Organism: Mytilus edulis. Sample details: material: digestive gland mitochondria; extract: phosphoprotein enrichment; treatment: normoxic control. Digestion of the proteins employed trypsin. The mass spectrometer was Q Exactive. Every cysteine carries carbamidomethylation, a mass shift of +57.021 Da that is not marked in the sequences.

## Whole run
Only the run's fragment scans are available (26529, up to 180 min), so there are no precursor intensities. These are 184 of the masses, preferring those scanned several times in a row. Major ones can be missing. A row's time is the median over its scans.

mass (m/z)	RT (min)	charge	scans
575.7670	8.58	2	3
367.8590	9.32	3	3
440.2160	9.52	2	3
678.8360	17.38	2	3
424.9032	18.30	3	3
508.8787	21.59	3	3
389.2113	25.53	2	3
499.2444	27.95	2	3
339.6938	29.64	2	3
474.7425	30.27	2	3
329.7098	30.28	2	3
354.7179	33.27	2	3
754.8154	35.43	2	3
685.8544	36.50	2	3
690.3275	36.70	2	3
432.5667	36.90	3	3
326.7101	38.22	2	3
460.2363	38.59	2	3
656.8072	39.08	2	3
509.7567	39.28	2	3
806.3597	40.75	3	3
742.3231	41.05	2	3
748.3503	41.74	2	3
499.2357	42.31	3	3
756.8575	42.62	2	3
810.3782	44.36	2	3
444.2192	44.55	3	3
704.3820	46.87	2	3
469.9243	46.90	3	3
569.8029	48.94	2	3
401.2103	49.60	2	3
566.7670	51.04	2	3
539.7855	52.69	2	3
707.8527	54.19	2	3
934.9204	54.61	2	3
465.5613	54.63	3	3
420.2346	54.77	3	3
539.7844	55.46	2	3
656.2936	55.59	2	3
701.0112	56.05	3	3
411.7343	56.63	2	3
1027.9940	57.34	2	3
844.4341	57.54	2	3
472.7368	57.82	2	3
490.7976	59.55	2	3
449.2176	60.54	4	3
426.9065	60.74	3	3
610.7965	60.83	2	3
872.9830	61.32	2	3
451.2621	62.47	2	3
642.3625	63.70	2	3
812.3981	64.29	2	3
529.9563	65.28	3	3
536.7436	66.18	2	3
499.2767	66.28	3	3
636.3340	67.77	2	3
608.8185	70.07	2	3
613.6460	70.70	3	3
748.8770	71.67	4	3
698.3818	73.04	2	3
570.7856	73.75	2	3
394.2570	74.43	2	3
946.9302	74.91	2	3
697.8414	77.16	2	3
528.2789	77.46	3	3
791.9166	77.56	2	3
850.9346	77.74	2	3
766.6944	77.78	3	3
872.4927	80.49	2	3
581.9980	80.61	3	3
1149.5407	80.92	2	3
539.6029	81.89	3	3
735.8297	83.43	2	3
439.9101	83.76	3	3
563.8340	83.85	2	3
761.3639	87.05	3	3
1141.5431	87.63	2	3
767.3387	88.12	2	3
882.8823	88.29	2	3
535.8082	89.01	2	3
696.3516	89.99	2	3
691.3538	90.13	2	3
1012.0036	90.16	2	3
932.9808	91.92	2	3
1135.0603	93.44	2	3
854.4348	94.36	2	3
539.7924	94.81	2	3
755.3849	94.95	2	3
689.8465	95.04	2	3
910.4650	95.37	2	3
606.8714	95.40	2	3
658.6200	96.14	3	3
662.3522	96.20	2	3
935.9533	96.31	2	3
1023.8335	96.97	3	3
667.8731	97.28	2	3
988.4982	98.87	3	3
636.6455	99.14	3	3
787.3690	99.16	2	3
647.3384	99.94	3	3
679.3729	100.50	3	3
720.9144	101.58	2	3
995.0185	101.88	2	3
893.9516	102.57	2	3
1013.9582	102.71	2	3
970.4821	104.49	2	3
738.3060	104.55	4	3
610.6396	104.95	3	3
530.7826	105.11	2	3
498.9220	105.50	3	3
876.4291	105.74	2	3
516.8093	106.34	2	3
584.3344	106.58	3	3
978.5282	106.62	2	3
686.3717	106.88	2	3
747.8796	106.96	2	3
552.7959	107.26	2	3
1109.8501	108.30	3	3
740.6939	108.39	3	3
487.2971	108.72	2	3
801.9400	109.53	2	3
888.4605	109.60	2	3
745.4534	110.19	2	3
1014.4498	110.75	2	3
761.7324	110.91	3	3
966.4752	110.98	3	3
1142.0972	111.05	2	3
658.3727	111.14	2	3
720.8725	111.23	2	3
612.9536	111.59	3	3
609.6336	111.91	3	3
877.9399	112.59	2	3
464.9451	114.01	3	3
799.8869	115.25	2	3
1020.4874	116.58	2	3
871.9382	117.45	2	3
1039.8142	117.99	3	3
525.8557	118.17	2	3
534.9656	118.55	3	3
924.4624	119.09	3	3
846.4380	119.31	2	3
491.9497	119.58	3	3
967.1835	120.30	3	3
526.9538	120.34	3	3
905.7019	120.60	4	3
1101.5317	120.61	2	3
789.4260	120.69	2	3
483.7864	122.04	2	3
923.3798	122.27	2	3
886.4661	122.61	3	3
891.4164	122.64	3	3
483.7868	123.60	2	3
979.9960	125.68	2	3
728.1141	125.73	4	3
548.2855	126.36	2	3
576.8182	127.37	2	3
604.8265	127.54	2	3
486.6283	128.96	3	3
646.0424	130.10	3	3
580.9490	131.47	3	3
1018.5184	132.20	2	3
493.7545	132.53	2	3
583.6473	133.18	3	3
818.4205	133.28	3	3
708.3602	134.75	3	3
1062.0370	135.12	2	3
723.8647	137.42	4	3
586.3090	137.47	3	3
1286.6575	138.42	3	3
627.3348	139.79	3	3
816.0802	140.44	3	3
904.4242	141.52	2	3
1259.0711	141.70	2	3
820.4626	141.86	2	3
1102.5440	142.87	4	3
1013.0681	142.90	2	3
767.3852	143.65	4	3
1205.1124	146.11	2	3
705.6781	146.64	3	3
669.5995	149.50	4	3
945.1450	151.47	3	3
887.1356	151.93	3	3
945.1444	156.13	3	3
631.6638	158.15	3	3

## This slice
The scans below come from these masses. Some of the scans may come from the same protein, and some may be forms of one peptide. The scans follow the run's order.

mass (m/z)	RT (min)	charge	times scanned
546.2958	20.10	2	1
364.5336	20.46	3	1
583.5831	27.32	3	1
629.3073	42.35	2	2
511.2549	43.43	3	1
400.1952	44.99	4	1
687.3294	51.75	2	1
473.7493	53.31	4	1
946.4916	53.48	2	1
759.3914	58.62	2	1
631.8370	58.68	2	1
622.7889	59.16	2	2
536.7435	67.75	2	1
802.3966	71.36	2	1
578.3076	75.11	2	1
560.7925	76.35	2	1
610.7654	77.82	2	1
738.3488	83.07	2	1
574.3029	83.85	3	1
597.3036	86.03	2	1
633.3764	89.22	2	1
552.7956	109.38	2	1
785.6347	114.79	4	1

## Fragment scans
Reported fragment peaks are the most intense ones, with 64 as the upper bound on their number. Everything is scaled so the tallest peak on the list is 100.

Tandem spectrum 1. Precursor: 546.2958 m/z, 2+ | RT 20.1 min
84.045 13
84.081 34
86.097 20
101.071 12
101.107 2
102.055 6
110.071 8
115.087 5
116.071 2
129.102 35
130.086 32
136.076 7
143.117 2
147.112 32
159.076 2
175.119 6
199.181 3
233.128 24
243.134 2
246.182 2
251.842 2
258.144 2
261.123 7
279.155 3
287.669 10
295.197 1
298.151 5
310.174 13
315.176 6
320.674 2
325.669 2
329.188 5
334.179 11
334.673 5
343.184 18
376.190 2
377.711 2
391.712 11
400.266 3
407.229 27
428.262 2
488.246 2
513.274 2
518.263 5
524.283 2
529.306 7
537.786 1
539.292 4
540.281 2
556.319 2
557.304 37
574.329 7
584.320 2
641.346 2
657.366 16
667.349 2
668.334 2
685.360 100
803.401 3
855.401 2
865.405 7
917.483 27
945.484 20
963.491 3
Proposed peptide: TGRLEQPYK (prob. 0.99)
Interpreted peaks: {"685.360": "b6", "557.304": "b5", "129.102": "y1-H2O", "84.081": "immonium K-NH3", "147.112": "y1", "130.086": "y1-NH3", "917.483": "a8", "407.229": "y3", "233.128": "int. PY-CO", "945.484": "b8", "86.097": "immonium L/I", "343.184": "b6++", "657.366": "a6", "84.045": "immonium E-H2O", "310.174": "y2", "101.071": "immonium Q", "391.712": "b7++", "334.179": "b6-H2O++", "136.076": "immonium Y", "529.306": "a5", "261.123": "int. PY", "315.176": "b3", "102.055": "immonium E", "334.673": "b6-NH3++", "298.151": "b3-NH3", "518.263": "y4-NH3", "539.292": "b5-H2O", "400.266": "a4", "279.155": "b5++", "428.262": "b4", "159.076": "b2", "668.334": "b6-NH3", "243.134": "int. LE", "667.349": "b6-H2O", "101.107": "immonium K", "540.281": "b5-NH3", "537.786": "precursor-NH3++"}

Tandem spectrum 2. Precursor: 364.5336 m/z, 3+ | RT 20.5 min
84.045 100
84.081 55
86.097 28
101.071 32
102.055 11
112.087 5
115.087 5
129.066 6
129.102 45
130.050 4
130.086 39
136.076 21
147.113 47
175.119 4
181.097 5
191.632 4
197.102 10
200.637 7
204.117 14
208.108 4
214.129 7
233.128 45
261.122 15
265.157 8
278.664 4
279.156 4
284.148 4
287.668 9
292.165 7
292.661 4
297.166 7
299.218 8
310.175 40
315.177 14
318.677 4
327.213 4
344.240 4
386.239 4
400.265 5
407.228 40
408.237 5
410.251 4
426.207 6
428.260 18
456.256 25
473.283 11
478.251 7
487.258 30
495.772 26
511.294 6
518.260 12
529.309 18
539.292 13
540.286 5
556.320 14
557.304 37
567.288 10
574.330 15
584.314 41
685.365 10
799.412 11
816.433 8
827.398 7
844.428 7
The same neutral mass as scan 1, in a different charge state and at about the same time. The peaks in common include scan 1's b3, b4, b5, b5++, b6, y1, y2 and y3.
Proposed peptide: TGRLEQPYK (prob. 0.99)
Interpreted peaks: {"84.045": "immonium E-H2O", "84.081": "immonium K-NH3", "147.113": "y1", "129.102": "y1-H2O", "407.228": "y3", "310.175": "y2", "130.086": "y1-NH3", "557.304": "b5", "101.071": "immonium Q", "487.258": "y8-NH3++", "86.097": "immonium L/I", "495.772": "y8++", "456.256": "int. GRLE", "136.076": "immonium Y", "428.260": "b4", "529.309": "a5", "315.177": "b3", "204.117": "y3++", "539.292": "b5-H2O", "518.260": "y4-NH3", "102.055": "immonium E", "685.365": "b6", "297.166": "b3-H2O", "292.165": "y2-H2O", "112.087": "immonium R-NH3", "400.265": "a4", "279.156": "b5++", "410.251": "b4-H2O", "327.213": "int. GRL"}

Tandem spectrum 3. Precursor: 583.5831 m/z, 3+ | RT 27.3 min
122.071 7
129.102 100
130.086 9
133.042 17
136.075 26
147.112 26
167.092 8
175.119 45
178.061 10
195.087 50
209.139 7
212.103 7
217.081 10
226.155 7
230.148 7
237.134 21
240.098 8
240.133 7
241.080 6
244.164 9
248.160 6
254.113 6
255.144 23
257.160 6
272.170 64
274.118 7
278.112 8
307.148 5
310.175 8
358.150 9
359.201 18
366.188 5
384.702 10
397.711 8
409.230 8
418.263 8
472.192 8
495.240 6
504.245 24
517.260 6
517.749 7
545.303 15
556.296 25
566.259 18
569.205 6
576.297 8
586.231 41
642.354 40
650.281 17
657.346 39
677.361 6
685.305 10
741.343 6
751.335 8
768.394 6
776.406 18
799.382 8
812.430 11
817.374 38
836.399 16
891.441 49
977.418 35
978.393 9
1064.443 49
Proposed peptide: GHYNNVSCCTFHPR (prob. 0.99)
Interpreted peaks: {"272.170": "y2", "195.087": "b2", "1064.443": "y8", "175.119": "y1", "586.231": "b5", "657.346": "y5", "817.374": "y6", "977.418": "y7", "136.075": "immonium Y", "556.296": "y4", "255.144": "y2-NH3", "133.042": "immonium C(cam)", "685.305": "b6", "358.150": "b3", "409.230": "y3", "167.092": "a2", "278.112": "int. YN", "472.192": "b4", "569.205": "b5-NH3"}

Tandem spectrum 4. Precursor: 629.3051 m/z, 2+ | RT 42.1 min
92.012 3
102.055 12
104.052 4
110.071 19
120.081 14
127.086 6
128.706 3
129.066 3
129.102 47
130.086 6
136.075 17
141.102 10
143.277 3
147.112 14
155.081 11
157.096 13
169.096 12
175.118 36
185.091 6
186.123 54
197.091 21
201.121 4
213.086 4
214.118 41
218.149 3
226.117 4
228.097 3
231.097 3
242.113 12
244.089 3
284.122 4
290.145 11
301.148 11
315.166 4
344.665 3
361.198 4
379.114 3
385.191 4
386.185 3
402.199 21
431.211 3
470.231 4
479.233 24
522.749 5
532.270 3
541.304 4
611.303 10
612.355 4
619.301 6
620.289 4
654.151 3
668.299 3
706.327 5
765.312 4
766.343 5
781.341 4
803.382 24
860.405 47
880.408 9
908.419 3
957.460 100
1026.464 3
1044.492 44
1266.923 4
Proposed peptide: NVSPGPSSIEDR (prob. 0.99)
Interpreted peaks: {"957.460": "y9", "186.123": "a2", "860.405": "y8", "1044.492": "y10", "214.118": "b2", "175.118": "y1", "803.382": "y7", "479.233": "y9++", "402.199": "y7++", "197.091": "b2-NH3", "157.096": "int. SP-CO", "102.055": "immonium E", "242.113": "int. SPG", "290.145": "y2", "155.081": "int. PG", "301.148": "b3", "619.301": "y5", "127.086": "int. PG-CO", "185.091": "int. SP", "706.327": "y6", "522.749": "y10++", "284.122": "b3-NH3", "470.231": "y9-H2O++", "201.121": "int. SI", "344.665": "y6-H2O++", "532.270": "y4"}

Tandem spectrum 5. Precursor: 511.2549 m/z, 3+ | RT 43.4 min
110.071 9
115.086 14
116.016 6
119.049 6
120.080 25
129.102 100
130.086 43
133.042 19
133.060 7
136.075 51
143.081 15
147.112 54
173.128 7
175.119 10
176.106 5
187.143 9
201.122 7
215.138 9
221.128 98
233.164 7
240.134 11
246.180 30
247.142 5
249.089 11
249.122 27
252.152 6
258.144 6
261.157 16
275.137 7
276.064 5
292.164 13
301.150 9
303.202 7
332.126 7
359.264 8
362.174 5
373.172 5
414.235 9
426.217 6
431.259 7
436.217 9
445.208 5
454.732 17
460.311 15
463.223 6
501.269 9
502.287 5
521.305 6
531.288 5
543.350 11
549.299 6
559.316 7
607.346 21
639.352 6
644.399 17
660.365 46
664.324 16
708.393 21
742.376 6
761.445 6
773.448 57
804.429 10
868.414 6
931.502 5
Proposed peptide: YKGSIDCTM(+15.99)TIVK (prob. 0.99)
Interpreted peaks: {"129.102": "y1-H2O", "147.112": "y1", "136.075": "immonium Y", "130.086": "y1-NH3", "246.180": "y2", "607.346": "y5", "708.393": "y6", "133.042": "immonium C(cam)", "644.399": "y6-CH4SO", "664.324": "b6", "460.311": "y4", "292.164": "b2", "543.350": "y5-CH4SO", "240.134": "int. GSI-H2O", "804.429": "y7-CH4SO", "436.217": "b4", "359.264": "y3", "275.137": "b2-NH3", "521.305": "a5", "549.299": "b5", "258.144": "int. GSI", "463.223": "int. TM(+15.99)TI", "531.288": "b5-H2O", "373.172": "int. GSID", "362.174": "int. M(+15.99)TI"}

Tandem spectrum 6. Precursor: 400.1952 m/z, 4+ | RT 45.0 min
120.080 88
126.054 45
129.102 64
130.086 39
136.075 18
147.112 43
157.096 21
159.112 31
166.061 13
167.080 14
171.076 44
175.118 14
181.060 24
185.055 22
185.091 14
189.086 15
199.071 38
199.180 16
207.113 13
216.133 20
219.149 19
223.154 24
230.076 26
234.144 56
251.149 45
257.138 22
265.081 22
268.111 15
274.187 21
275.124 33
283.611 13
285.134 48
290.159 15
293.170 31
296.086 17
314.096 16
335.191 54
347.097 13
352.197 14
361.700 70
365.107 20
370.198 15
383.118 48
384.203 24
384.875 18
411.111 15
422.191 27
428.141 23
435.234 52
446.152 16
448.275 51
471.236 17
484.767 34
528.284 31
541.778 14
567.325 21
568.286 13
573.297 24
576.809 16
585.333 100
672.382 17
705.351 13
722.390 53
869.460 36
Proposed peptide: ESDNPSVFHHLTSK (prob. 0.99)
Interpreted peaks: {"585.333": "y5", "120.080": "immonium F", "361.700": "y6++", "129.102": "y1-H2O", "234.144": "y2", "335.191": "y3", "722.390": "y6", "435.234": "y7++", "448.275": "y4", "285.134": "int. FH", "251.149": "int. HL", "147.112": "y1", "130.086": "y1-NH3", "199.071": "b2-H2O", "869.460": "y7", "484.767": "y8++", "275.124": "int. HH", "528.284": "y9++", "293.170": "y5++", "422.191": "int. FHH", "230.076": "int. DN", "223.154": "int. HL-CO", "384.203": "int. VFH", "428.141": "b4-H2O", "257.138": "int. FH-CO", "157.096": "int. PS-CO", "567.325": "y5-H2O", "216.133": "y2-H2O", "384.875": "y10+++", "471.236": "int. SVFH", "446.152": "b4", "576.809": "y10++", "314.096": "b3-H2O", "189.086": "a2", "167.080": "int. PS-H2O", "185.091": "int. PS", "352.197": "int. HLT", "568.286": "int. PSVFH"}

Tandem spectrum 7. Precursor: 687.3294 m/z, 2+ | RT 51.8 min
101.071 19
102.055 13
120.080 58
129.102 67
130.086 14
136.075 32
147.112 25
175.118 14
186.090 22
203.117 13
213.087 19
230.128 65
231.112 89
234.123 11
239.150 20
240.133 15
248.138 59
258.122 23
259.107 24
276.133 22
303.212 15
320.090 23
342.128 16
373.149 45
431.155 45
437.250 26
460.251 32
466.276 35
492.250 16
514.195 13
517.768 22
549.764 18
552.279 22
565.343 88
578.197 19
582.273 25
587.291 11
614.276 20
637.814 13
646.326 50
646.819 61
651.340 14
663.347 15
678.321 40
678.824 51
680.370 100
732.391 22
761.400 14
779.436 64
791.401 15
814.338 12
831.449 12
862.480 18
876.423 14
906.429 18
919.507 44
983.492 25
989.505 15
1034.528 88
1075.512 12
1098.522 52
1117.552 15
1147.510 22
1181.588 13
Proposed peptide: QFN(+0.98)GM(+15.99)VDVYRK (prob. 0.99)
Interpreted peaks: {"680.370": "y5", "1034.528": "y9-CH4SO", "565.343": "y4", "129.102": "y1-H2O", "779.436": "y6", "248.138": "a2", "120.080": "immonium F", "1098.522": "y9", "678.824": "precursor-H2O++ 13C", "431.155": "b4-NH3", "373.149": "b3-H2O", "678.321": "precursor-H2O++", "466.276": "y3", "136.075": "immonium Y", "460.251": "y8-CH4SO++", "147.112": "y1", "983.492": "y8", "259.107": "b2-NH3", "258.122": "b2-H2O", "320.090": "int. N(+0.98)GM(+15.99)", "276.133": "b2", "517.768": "y9-CH4SO++", "614.276": "b10++", "101.071": "a1", "549.764": "y9++", "862.480": "y7-CH4SO", "492.250": "y8++", "303.212": "y2", "663.347": "y5-NH3", "130.086": "y1-NH3", "1181.588": "y10-CH4SO"}

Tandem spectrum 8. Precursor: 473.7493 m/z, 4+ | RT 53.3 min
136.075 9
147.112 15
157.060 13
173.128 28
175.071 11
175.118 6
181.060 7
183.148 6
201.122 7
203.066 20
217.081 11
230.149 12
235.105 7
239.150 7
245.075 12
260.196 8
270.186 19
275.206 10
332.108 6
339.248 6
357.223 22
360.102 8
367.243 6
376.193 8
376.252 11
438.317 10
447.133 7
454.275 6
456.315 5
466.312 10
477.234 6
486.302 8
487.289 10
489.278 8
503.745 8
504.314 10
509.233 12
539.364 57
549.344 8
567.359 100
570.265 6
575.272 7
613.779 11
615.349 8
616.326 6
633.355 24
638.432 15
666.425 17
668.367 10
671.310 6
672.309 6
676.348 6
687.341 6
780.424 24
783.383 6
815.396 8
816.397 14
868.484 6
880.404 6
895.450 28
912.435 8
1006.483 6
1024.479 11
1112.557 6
Proposed peptide: TVRPLVSDEDFEQTKK (prob. 0.99)
Interpreted peaks: {"567.359": "b5", "539.364": "a5", "895.450": "y7", "173.128": "a2", "633.355": "y5", "780.424": "y6", "357.223": "b3", "203.066": "int. SD", "666.425": "b6", "638.432": "a6", "147.112": "y1", "230.149": "int. TK", "245.075": "int. DE", "217.081": "int. DE-CO", "376.252": "y3", "1024.479": "y8", "613.779": "y10++", "175.071": "int. SD-CO", "275.206": "y2", "504.314": "y4", "487.289": "y4-NH3", "466.312": "int. VRPL", "615.349": "y5-H2O", "360.102": "int. DED", "503.745": "y8-H2O++", "549.344": "b5-H2O", "486.302": "y4-H2O", "201.122": "b2", "447.133": "int. SDED", "454.275": "b4", "868.484": "b8", "1006.483": "y8-H2O", "332.108": "int. SDE", "616.326": "y5-NH3", "1112.557": "b10", "570.265": "y9++", "367.243": "int. RPL"}

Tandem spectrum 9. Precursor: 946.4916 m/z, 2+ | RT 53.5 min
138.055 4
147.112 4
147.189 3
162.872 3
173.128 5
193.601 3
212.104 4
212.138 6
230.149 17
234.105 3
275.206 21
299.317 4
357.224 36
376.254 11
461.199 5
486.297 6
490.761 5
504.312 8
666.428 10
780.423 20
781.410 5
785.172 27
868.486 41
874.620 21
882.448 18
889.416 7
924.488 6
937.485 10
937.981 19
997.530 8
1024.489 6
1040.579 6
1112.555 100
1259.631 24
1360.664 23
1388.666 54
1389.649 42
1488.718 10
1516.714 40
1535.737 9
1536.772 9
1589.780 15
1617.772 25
Same neutral mass as scan 8, at another charge and at about the same time. Recurring here: that scan's b8, b10, y1, y2, y3, y4, y6 and y8.
Proposed peptide: TVRPLVSDEDFEQTKK (prob. 0.99)
Interpreted peaks: {"1112.555": "b10", "1388.666": "b12", "868.486": "b8", "1516.714": "b13", "357.224": "b3", "1617.772": "b14", "1259.631": "b11", "1360.664": "a12", "275.206": "y2", "780.423": "y6", "937.981": "precursor-NH3++", "230.149": "int. TK", "1589.780": "a14", "376.254": "y3", "666.428": "b6", "937.485": "precursor-H2O++", "997.530": "b9", "504.312": "y4", "212.138": "int. TK-H2O", "1024.489": "y8", "486.297": "y4-H2O", "173.128": "a2", "147.112": "y1"}

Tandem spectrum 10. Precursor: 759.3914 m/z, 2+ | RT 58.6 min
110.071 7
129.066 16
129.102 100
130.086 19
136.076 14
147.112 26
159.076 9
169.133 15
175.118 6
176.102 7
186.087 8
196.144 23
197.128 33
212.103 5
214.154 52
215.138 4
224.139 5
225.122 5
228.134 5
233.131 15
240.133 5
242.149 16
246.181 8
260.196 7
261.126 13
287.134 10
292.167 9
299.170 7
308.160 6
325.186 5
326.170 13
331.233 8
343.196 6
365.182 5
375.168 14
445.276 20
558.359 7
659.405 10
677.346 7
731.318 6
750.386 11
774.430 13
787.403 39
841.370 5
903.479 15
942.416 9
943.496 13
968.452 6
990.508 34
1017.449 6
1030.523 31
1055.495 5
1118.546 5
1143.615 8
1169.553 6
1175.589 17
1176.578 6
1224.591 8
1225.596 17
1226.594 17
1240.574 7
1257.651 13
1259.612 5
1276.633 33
Proposed peptide: YKGSIDCTMTIVK picked at isotope +2 (prob. 0.50); else QIASEAAKQTDEVK (prob. 0.05); else another sequence or form (prob. 0.45)
The evidence is split between these peptides.
Interpreted peaks, assuming the first: {"129.102": "y1-H2O", "147.112": "y1", "130.086": "y1-NH3", "1226.594": "y11 13C2", "1225.596": "y11 13C", "136.076": "immonium Y", "292.167": "b2", "1224.591": "y11", "246.181": "y2"}

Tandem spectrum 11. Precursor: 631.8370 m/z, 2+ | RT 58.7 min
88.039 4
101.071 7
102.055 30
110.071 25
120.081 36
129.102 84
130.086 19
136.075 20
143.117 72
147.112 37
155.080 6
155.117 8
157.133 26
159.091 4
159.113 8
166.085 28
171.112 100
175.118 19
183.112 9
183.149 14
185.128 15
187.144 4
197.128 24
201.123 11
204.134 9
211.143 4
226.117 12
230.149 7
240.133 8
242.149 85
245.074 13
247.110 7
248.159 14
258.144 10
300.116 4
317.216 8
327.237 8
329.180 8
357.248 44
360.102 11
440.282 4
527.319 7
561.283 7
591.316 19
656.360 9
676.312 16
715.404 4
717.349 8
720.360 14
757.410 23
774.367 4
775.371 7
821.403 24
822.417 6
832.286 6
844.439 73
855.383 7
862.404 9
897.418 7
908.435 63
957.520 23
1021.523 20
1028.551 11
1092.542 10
Proposed peptide: GLALSTESM(+15.99)PIK (prob. 0.99)
Interpreted peaks: {"171.112": "b2", "242.149": "b3", "129.102": "y1-H2O", "844.439": "y8-CH4SO", "143.117": "a2", "908.435": "y8", "357.248": "y3", "147.112": "y1", "102.055": "immonium E", "157.133": "int. LA-CO", "821.403": "y7", "957.520": "y9-CH4SO", "757.410": "y7-CH4SO", "1021.523": "y9", "591.316": "y5", "130.086": "y1-NH3", "185.128": "int. LA", "720.360": "y6", "183.149": "int. PI-CO", "201.123": "int. LS", "183.112": "int. LS-H2O", "656.360": "y6-CH4SO", "527.319": "y5-CH4SO", "211.143": "int. PI", "440.282": "y4-CH4SO"}

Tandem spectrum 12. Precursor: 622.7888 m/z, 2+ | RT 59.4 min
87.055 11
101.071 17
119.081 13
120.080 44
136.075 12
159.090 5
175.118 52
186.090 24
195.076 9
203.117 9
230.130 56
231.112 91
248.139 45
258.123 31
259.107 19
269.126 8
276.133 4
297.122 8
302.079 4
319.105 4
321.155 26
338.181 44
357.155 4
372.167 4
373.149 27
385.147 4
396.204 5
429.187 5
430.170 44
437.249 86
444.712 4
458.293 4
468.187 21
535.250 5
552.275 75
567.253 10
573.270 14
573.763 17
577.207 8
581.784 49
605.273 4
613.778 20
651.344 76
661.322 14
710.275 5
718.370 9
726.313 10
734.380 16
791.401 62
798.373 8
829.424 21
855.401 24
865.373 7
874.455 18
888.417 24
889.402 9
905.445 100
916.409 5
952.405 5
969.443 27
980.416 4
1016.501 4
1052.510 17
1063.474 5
Proposed peptide: QFNGM(+15.99)VDVYR (prob. 0.99)
Interpreted peaks: {"905.445": "y8-CH4SO", "437.249": "y3", "651.344": "y5", "552.275": "y4", "791.401": "y7-CH4SO", "175.118": "y1", "248.139": "a2", "430.170": "b4-NH3", "338.181": "y2", "120.080": "immonium F", "258.123": "b2-H2O", "373.149": "b3-NH3", "969.443": "y8", "321.155": "y2-NH3", "855.401": "y7", "613.778": "precursor-H2O++", "259.107": "b2-NH3", "101.071": "a1", "1052.510": "y9-CH4SO", "734.380": "y6-CH4SO", "136.075": "immonium Y", "87.055": "immonium N", "798.373": "y6", "577.207": "b5-NH3", "535.250": "y4-NH3", "429.187": "b4-H2O", "372.167": "b3-H2O", "276.133": "b2", "319.105": "int. NGM(+15.99)"}

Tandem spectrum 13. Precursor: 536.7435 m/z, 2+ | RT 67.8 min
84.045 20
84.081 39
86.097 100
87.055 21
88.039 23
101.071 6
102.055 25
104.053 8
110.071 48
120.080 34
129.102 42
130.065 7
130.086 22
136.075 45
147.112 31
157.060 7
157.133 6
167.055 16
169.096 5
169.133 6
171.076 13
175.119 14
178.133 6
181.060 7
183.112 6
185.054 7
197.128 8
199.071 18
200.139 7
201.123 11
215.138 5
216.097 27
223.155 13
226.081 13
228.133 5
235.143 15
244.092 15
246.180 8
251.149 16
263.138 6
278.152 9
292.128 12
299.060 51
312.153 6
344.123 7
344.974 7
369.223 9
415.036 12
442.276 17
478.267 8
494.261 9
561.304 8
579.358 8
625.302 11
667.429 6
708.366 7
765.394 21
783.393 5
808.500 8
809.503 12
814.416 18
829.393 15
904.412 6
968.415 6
Proposed peptide: NEGFM(+15.99)SLMK (prob. 0.95)
Interpreted peaks: {"86.097": "immonium L/I", "129.102": "y1-H2O", "84.081": "immonium K-NH3", "120.080": "immonium F", "147.112": "y1", "216.097": "a2", "102.055": "immonium E", "130.086": "y1-NH3", "87.055": "a1", "765.394": "y7-CH4SO", "84.045": "immonium E-H2O", "244.092": "b2", "829.393": "y7", "226.081": "b2-H2O", "625.302": "y5", "278.152": "y2", "478.267": "y4", "104.053": "immonium M", "561.304": "y5-CH4SO"}

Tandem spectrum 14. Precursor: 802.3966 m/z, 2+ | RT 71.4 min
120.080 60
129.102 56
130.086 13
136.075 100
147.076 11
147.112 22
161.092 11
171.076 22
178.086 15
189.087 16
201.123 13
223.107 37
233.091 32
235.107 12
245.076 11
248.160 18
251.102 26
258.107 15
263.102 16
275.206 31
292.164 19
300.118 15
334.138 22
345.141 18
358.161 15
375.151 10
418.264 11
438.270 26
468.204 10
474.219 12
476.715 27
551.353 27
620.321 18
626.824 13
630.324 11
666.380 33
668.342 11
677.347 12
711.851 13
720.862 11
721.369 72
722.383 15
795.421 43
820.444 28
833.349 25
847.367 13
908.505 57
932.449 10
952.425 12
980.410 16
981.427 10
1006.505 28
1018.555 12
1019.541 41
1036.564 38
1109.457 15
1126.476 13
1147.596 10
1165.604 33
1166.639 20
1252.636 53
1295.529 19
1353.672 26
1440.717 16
Proposed peptide: YSTSEQLEDLYKK (prob. 0.99)
Interpreted peaks: {"136.075": "immonium Y", "908.505": "y7", "129.102": "y1-H2O", "1252.636": "y10", "795.421": "y6", "1019.541": "y8-NH3", "1036.564": "y8", "223.107": "a2", "1165.604": "y9", "666.380": "y5", "233.091": "b2-H2O", "275.206": "y2", "551.353": "y4", "438.270": "y3", "251.102": "b2", "171.076": "int. ST-H2O", "334.138": "b3-H2O", "147.112": "y1", "292.164": "int. YK", "345.141": "int. SEQ", "189.087": "int. ST", "1440.717": "y12", "358.161": "int. LED", "258.107": "int. EQ", "711.851": "y12-H2O++", "626.824": "y10++", "130.086": "y1-NH3", "677.347": "y11++", "1018.555": "y8-H2O", "720.862": "y12++", "245.076": "int. ED", "161.092": "int. ST-CO", "668.342": "y11-H2O++", "1147.596": "y9-H2O"}

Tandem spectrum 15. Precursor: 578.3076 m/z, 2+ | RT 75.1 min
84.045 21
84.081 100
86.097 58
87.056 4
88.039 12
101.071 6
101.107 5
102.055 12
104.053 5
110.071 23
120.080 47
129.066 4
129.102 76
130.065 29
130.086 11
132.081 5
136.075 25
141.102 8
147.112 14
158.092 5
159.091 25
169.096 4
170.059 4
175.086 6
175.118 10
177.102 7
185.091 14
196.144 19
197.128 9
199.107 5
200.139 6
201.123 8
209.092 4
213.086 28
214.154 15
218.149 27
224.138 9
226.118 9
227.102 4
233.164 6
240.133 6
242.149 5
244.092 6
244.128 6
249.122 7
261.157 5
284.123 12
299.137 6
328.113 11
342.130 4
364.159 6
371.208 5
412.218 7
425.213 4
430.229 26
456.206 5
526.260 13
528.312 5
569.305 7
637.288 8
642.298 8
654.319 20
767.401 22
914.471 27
Proposed peptide: QLFLQTYSR (prob. 0.90)
Interpreted peaks: {"86.097": "immonium L/I", "120.080": "immonium F", "914.471": "y7", "136.075": "immonium Y", "767.401": "y6", "84.045": "immonium Q-NH3", "654.319": "y5", "214.154": "a2", "526.260": "y4", "175.118": "y1", "224.138": "b2-H2O", "637.288": "y5-NH3", "569.305": "precursor-H2O++", "101.071": "a1", "158.092": "y1-NH3", "242.149": "b2", "371.208": "b3-H2O", "425.213": "y3"}

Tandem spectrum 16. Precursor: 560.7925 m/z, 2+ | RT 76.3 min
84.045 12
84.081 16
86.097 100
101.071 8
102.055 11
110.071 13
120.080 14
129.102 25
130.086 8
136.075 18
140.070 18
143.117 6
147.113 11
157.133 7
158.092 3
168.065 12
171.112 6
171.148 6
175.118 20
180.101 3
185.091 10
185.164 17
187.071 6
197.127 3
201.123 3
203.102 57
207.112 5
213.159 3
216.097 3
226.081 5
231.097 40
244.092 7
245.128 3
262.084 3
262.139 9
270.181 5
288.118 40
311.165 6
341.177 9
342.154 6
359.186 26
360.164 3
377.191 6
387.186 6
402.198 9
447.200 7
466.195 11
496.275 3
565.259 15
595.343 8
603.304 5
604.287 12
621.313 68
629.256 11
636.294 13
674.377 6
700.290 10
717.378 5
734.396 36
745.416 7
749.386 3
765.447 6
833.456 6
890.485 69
Proposed peptide: TEGVLPFW(+15.99)R (prob. 0.90)
Interpreted peaks: {"86.097": "immonium L/I", "890.485": "y7", "621.313": "y4", "203.102": "a2", "288.118": "b3", "231.097": "b2", "734.396": "y5", "359.186": "y5-NH3++", "175.118": "y1", "185.164": "int. VL-CO", "120.080": "immonium F", "84.045": "immonium E-H2O", "604.287": "y4-NH3", "102.055": "immonium E", "447.200": "int. PFW(+15.99)", "187.071": "int. EG", "833.456": "y6", "387.186": "b4", "377.191": "y2", "270.181": "int. GVL", "603.304": "y4-H2O", "158.092": "y1-NH3", "245.128": "int. PF", "213.159": "int. VL", "360.164": "y2-NH3"}

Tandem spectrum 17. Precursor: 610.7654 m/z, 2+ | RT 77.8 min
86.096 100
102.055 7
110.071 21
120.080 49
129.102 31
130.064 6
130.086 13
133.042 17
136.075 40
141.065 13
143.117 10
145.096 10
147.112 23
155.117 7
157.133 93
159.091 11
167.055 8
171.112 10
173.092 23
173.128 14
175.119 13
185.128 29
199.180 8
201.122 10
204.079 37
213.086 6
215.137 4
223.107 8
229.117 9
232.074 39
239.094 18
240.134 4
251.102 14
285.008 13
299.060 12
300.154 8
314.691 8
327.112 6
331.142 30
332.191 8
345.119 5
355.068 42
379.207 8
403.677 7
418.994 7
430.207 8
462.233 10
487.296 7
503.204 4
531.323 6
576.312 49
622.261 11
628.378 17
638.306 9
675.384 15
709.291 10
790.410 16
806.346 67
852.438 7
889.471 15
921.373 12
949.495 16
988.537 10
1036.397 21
Proposed peptide: ALDDPSCWEK (prob. 0.99)
Interpreted peaks: {"86.096": "immonium L/I", "157.133": "a2", "806.346": "y6", "129.102": "y1-H2O", "185.128": "b2", "147.112": "y1", "1036.397": "y8", "133.042": "immonium C(cam)", "130.086": "y1-NH3", "921.373": "y7", "159.091": "immonium W", "622.261": "y4", "462.233": "y3", "709.291": "y5", "300.154": "b3", "403.677": "y6++", "102.055": "immonium E", "327.112": "int. PSC-H2O", "345.119": "int. PSC"}
Probably co-isolated: CAVVDVPFGGAK (2+), giving b2 232.074, b3 331.142, y4 332.191, b4 430.207, y6 576.312, y7 675.384, y8 790.410, y9 889.471, y10 988.537

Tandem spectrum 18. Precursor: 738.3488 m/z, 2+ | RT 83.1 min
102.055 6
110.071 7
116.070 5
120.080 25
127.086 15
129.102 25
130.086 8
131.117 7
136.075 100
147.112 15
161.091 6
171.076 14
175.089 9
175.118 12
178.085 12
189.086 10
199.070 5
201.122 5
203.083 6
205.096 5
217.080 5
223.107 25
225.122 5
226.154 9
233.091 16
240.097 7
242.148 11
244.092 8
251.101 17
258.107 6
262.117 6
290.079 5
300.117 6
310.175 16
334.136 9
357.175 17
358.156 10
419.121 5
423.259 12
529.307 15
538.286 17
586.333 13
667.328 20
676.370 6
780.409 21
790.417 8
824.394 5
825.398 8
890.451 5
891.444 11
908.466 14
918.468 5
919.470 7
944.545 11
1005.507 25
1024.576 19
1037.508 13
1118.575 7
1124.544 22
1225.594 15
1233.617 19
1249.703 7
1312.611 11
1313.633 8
Against scan 14, this peptide measures about 128.10 Da lighter. Shared peaks include scan 14's b2 and y1. Shifted by that mass: that scan's y3 to 310.175 (y2 here), y4 to 423.259 (y3 here), y5 to 538.286 (y4 here), y6 to 667.328 (y5 here), y7 to 780.409 (y6 here).
Proposed peptide: YSTSEQLEDLYK (prob. 0.99)
Interpreted peaks: {"136.075": "immonium Y", "129.102": "y1-H2O", "223.107": "a2", "1124.544": "y9", "780.409": "y6", "667.328": "y5", "251.101": "b2", "538.286": "y4", "233.091": "b2-H2O", "310.175": "y2", "147.112": "y1", "1225.594": "y10", "908.466": "y7", "171.076": "int. ST-H2O", "1037.508": "y8", "423.259": "y3", "242.148": "int. QL", "891.444": "y7-NH3", "1312.611": "y11", "358.156": "int. LED", "189.086": "int. ST", "334.136": "b3-H2O", "130.086": "y1-NH3", "240.097": "int. EQ-H2O", "161.091": "int. ST-CO", "102.055": "immonium E", "258.107": "int. EQ", "199.070": "int. SE-H2O", "217.080": "int. SE", "890.451": "y7-H2O"}

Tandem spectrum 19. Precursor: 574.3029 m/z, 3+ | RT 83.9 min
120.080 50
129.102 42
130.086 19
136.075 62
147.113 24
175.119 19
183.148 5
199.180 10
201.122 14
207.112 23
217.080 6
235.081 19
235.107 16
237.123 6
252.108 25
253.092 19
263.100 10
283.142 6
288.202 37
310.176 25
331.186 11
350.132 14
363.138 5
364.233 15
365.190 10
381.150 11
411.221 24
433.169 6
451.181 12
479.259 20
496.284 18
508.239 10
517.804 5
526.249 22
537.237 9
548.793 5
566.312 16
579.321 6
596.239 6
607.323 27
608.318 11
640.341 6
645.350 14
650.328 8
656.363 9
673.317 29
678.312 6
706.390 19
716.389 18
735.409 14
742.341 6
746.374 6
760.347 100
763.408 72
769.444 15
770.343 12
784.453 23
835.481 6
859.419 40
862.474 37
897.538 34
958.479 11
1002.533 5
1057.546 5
Proposed peptide: LLHDQVGVVSFDTYK (prob. 0.99)
Interpreted peaks: {"760.347": "y6", "763.408": "b7", "136.075": "immonium Y", "120.080": "immonium F", "129.102": "y1-H2O", "859.419": "y7", "862.474": "b8", "673.317": "y5", "607.323": "b5", "310.176": "y2", "411.221": "y3", "147.113": "y1", "207.112": "int. SF-CO", "526.249": "y4", "479.259": "b4", "130.086": "y1-NH3", "706.390": "b6", "253.092": "int. HD", "235.107": "int. SF", "364.233": "b3", "735.409": "a7", "350.132": "int. SFD", "451.181": "int. SFDT", "381.150": "int. HDQ", "958.479": "y8", "508.239": "y4-H2O", "263.100": "int. FD", "199.180": "a2", "579.321": "a5", "746.374": "b7-NH3", "217.080": "int. DT", "742.341": "y6-H2O"}

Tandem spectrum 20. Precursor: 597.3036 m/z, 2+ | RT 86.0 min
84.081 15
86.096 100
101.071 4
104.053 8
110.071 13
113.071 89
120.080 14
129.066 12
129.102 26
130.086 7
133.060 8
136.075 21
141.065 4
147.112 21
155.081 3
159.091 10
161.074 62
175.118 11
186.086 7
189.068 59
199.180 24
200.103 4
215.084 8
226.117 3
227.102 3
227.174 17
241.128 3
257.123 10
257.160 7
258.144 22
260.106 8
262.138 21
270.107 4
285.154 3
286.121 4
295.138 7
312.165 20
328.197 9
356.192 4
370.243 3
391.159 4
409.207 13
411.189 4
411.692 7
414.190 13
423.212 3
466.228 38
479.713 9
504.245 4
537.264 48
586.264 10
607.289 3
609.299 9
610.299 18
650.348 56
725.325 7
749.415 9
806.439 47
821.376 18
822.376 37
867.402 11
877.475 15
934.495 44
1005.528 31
Proposed peptide: GMAGAGVLAGFDK (prob. 0.99)
Interpreted peaks: {"86.096": "immonium L/I", "161.074": "a2", "189.068": "b2", "650.348": "y6", "537.264": "y5", "806.439": "y8", "934.495": "y10", "466.228": "y4", "1005.528": "y11", "129.102": "y1-H2O", "147.112": "y1", "262.138": "y2", "84.081": "immonium K-NH3", "877.475": "y9", "120.080": "immonium F", "409.207": "y3", "129.066": "int. AG", "257.123": "int. AGAG", "749.415": "y7", "104.053": "immonium M", "260.106": "b3", "186.086": "int. GAG", "130.086": "y1-NH3", "200.103": "int. AGA", "101.071": "int. AG-CO", "391.159": "int. AGFD", "285.154": "int. GAGV"}

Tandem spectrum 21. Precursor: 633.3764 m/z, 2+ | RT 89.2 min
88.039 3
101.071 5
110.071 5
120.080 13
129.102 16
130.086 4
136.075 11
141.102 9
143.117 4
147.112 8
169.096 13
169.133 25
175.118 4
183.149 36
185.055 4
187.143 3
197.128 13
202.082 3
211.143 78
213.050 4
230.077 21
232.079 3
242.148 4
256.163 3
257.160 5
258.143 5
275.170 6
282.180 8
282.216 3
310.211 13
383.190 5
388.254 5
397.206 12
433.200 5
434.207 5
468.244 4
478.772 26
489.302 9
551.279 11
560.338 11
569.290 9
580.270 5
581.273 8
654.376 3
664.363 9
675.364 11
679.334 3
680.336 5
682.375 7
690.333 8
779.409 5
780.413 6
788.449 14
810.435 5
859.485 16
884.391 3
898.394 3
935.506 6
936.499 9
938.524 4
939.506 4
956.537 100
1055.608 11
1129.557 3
Proposed peptide: LPVPALDATLQK (prob. 0.99)
Interpreted peaks: {"956.537": "y9", "211.143": "b2", "183.149": "a2", "478.772": "y9++", "169.133": "int. PV-CO", "129.102": "y1-H2O", "859.485": "y8", "788.449": "y7", "197.128": "int. PV", "169.096": "int. PA", "310.211": "b3", "397.206": "int. PALD", "560.338": "y5", "675.364": "y6", "1055.608": "y10", "141.102": "int. PA-CO", "569.290": "int. PALDAT", "489.302": "y4", "147.112": "y1", "282.180": "int. PAL", "275.170": "y2", "388.254": "y3", "101.071": "immonium Q", "257.160": "y2-H2O", "258.143": "y2-NH3", "130.086": "y1-NH3", "468.244": "int. PALDA", "939.506": "y9-NH3", "242.148": "int. LQ", "938.524": "y9-H2O", "88.039": "immonium D", "282.216": "a3"}

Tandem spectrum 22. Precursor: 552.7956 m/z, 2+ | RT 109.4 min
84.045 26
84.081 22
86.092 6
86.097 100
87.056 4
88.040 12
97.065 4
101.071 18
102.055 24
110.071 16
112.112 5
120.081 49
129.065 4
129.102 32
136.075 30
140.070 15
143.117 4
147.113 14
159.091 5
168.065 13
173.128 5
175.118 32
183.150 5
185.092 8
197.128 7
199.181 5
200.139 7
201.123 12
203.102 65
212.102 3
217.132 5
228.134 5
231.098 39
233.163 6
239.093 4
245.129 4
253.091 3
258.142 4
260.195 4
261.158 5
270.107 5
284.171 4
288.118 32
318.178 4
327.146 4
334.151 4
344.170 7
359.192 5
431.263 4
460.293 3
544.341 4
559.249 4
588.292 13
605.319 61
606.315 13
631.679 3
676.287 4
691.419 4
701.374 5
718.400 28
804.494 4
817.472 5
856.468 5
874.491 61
Against scan 16, the neutral mass is about 15.99 Da lighter. Shared peaks include that scan's b2, b3 and y1. Shifted by that mass: that scan's y4 to 605.319, y5 to 718.400, y6 to 817.472, y7 to 874.491.
Proposed peptide: TEGVLPFWR (prob. 0.99)
Interpreted peaks: {"86.097": "immonium L/I", "203.102": "a2", "874.491": "y7", "605.319": "y4", "120.081": "immonium F", "231.098": "b2", "288.118": "b3", "175.118": "y1", "718.400": "y5", "84.045": "immonium E-H2O", "102.055": "immonium E", "588.292": "y4-NH3", "344.170": "y2-NH3", "817.472": "y6", "270.107": "b3-H2O", "159.091": "immonium W", "701.374": "y5-NH3", "217.132": "int. PF-CO", "245.129": "int. PF", "334.151": "int. FW"}

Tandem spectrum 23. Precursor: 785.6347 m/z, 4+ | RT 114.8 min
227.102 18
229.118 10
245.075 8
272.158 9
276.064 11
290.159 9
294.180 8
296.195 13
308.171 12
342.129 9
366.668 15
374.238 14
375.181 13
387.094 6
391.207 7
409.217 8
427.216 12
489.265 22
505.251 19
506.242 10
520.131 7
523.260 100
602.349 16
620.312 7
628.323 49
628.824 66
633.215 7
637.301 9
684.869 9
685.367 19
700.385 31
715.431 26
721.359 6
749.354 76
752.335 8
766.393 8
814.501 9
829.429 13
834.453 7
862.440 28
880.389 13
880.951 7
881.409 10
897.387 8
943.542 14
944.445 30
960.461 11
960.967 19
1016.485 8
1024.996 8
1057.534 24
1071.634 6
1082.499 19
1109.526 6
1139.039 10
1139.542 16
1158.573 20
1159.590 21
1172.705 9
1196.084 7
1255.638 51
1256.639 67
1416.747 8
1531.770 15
Proposed peptide: HAVTNPEILDECDIDDETKEVLIDNIK picked at isotope +1 (prob. 0.99)
Interpreted peaks: {"523.260": "b5", "749.354": "b7", "944.445": "y24+++", "862.440": "b8", "715.431": "y6", "489.265": "y4", "960.967": "y16++ 13C", "505.251": "b5-H2O", "1082.499": "y18++", "227.102": "int. PE", "602.349": "y5", "1139.542": "y19++ 13C", "366.668": "b7-NH3++", "1531.770": "y13", "943.542": "y8", "374.238": "y3", "375.181": "b7++", "308.171": "b3", "960.461": "y16++", "276.064": "int. CD", "1139.039": "y19++", "229.118": "int. LD", "290.159": "b3-H2O", "814.501": "y7", "272.158": "int. AVT", "1416.747": "y12", "409.217": "b4", "766.393": "y13++", "245.075": "int. DE", "520.131": "int. DECD", "391.207": "b4-H2O", "620.312": "b6", "721.359": "a7", "1071.634": "y9"}

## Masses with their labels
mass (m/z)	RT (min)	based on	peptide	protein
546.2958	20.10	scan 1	TGRLEQPYK	ADP/ATP translocase (A0A8S3TBB4)
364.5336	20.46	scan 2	TGRLEQPYK	ADP/ATP translocase (A0A8S3TBB4)
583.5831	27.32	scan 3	GHYNNVSCCTFHPR	Coatomer subunit alpha (A0A8S3T263)
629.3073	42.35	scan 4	NVSPGPSSIEDR	Coatomer subunit alpha (A0A8S3T263)
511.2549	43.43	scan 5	YKGSIDCTM(+15.99)TIVK	ADP/ATP translocase (A0A8S3TBB4)
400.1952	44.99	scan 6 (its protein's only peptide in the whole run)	ESDNPSVFHHLTSK	Copper amine oxidase catalytic domain-containing protein (A0A8S3T9J3) (rests on one peptide)
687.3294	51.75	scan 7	QFN(+0.98)GM(+15.99)VDVYRK	ADP/ATP translocase (A0A8S3TBB4)
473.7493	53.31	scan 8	TVRPLVSDEDFEQTKK	NADH dehydrogenase [ubiquinone] iron-sulfur protein 4, mitochondrial (A0A8S3Q3B8)
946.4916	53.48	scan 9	TVRPLVSDEDFEQTKK	NADH dehydrogenase [ubiquinone] iron-sulfur protein 4, mitochondrial (A0A8S3Q3B8)
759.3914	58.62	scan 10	YKGSIDCTMTIVK picked at isotope +2 (only a guess)	ADP/ATP translocase (A0A8S3TBB4), if the peptide is right
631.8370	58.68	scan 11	GLALSTESM(+15.99)PIK	Eukaryotic translation initiation factor 2 subunit 1 (A0A8S3TTB9)
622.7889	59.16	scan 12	QFNGM(+15.99)VDVYR	ADP/ATP translocase (A0A8S3TBB4)
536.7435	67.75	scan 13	NEGFM(+15.99)SLMK	ADP/ATP translocase (A0A8S3TBB4)
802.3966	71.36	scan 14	YSTSEQLEDLYKK	Eukaryotic translation initiation factor 2 subunit 1 (A0A8S3TTB9)
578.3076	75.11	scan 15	QLFLQTYSR	Coatomer subunit alpha (A0A8S3T263)
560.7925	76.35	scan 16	TEGVLPFW(+15.99)R	ADP/ATP translocase (A0A8S3TBB4)
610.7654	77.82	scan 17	ALDDPSCWEK	Coatomer subunit alpha (A0A8S3T263)
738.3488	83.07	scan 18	YSTSEQLEDLYK	Eukaryotic translation initiation factor 2 subunit 1 (A0A8S3TTB9)
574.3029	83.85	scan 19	LLHDQVGVVSFDTYK	Coatomer subunit alpha (A0A8S3T263)
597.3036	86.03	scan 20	GMAGAGVLAGFDK	ADP/ATP translocase (A0A8S3TBB4)
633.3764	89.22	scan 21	LPVPALDATLQK	NADH dehydrogenase [ubiquinone] iron-sulfur protein 4, mitochondrial (A0A8S3Q3B8)
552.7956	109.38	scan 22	TEGVLPFWR	ADP/ATP translocase (A0A8S3TBB4)
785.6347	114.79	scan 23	HAVTNPEILDECDIDDETKEVLIDNIK picked at isotope +1	Eukaryotic translation initiation factor 2 subunit 1 (A0A8S3TTB9)

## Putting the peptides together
- Scans 1, 2, 5, 7, 12, 13, 16, 20 and 22: 7 peptides of ADP/ATP translocase (MEDL_43957, A0A8S3TBB4). These scans cover residues 68-76, 88-96, 177-187, 271-292 and 301-313 of its 327 residues. Scan 10 may belong here too.
- Scans 3, 4, 15, 17 and 19: 5 peptides of Coatomer subunit alpha (MEDL_38556, A0A8S3T263). These scans cover residues 171-182, 249-262, 669-678 and 943-966 of its 1225 residues.
- Scans 8, 9 and 21: 2 peptides of NADH dehydrogenase [ubiquinone] iron-sulfur protein 4, mitochondrial (MEDL_4373, A0A8S3Q3B8). These scans cover residues 39-50 and 54-69 of its 198 residues.
- Scans 11, 14, 18 and 23: 4 peptides of Eukaryotic translation initiation factor 2 subunit 1 (MEDL_47404, A0A8S3TTB9). These scans cover residues 101-113, 134-160 and 194-205 of its 309 residues.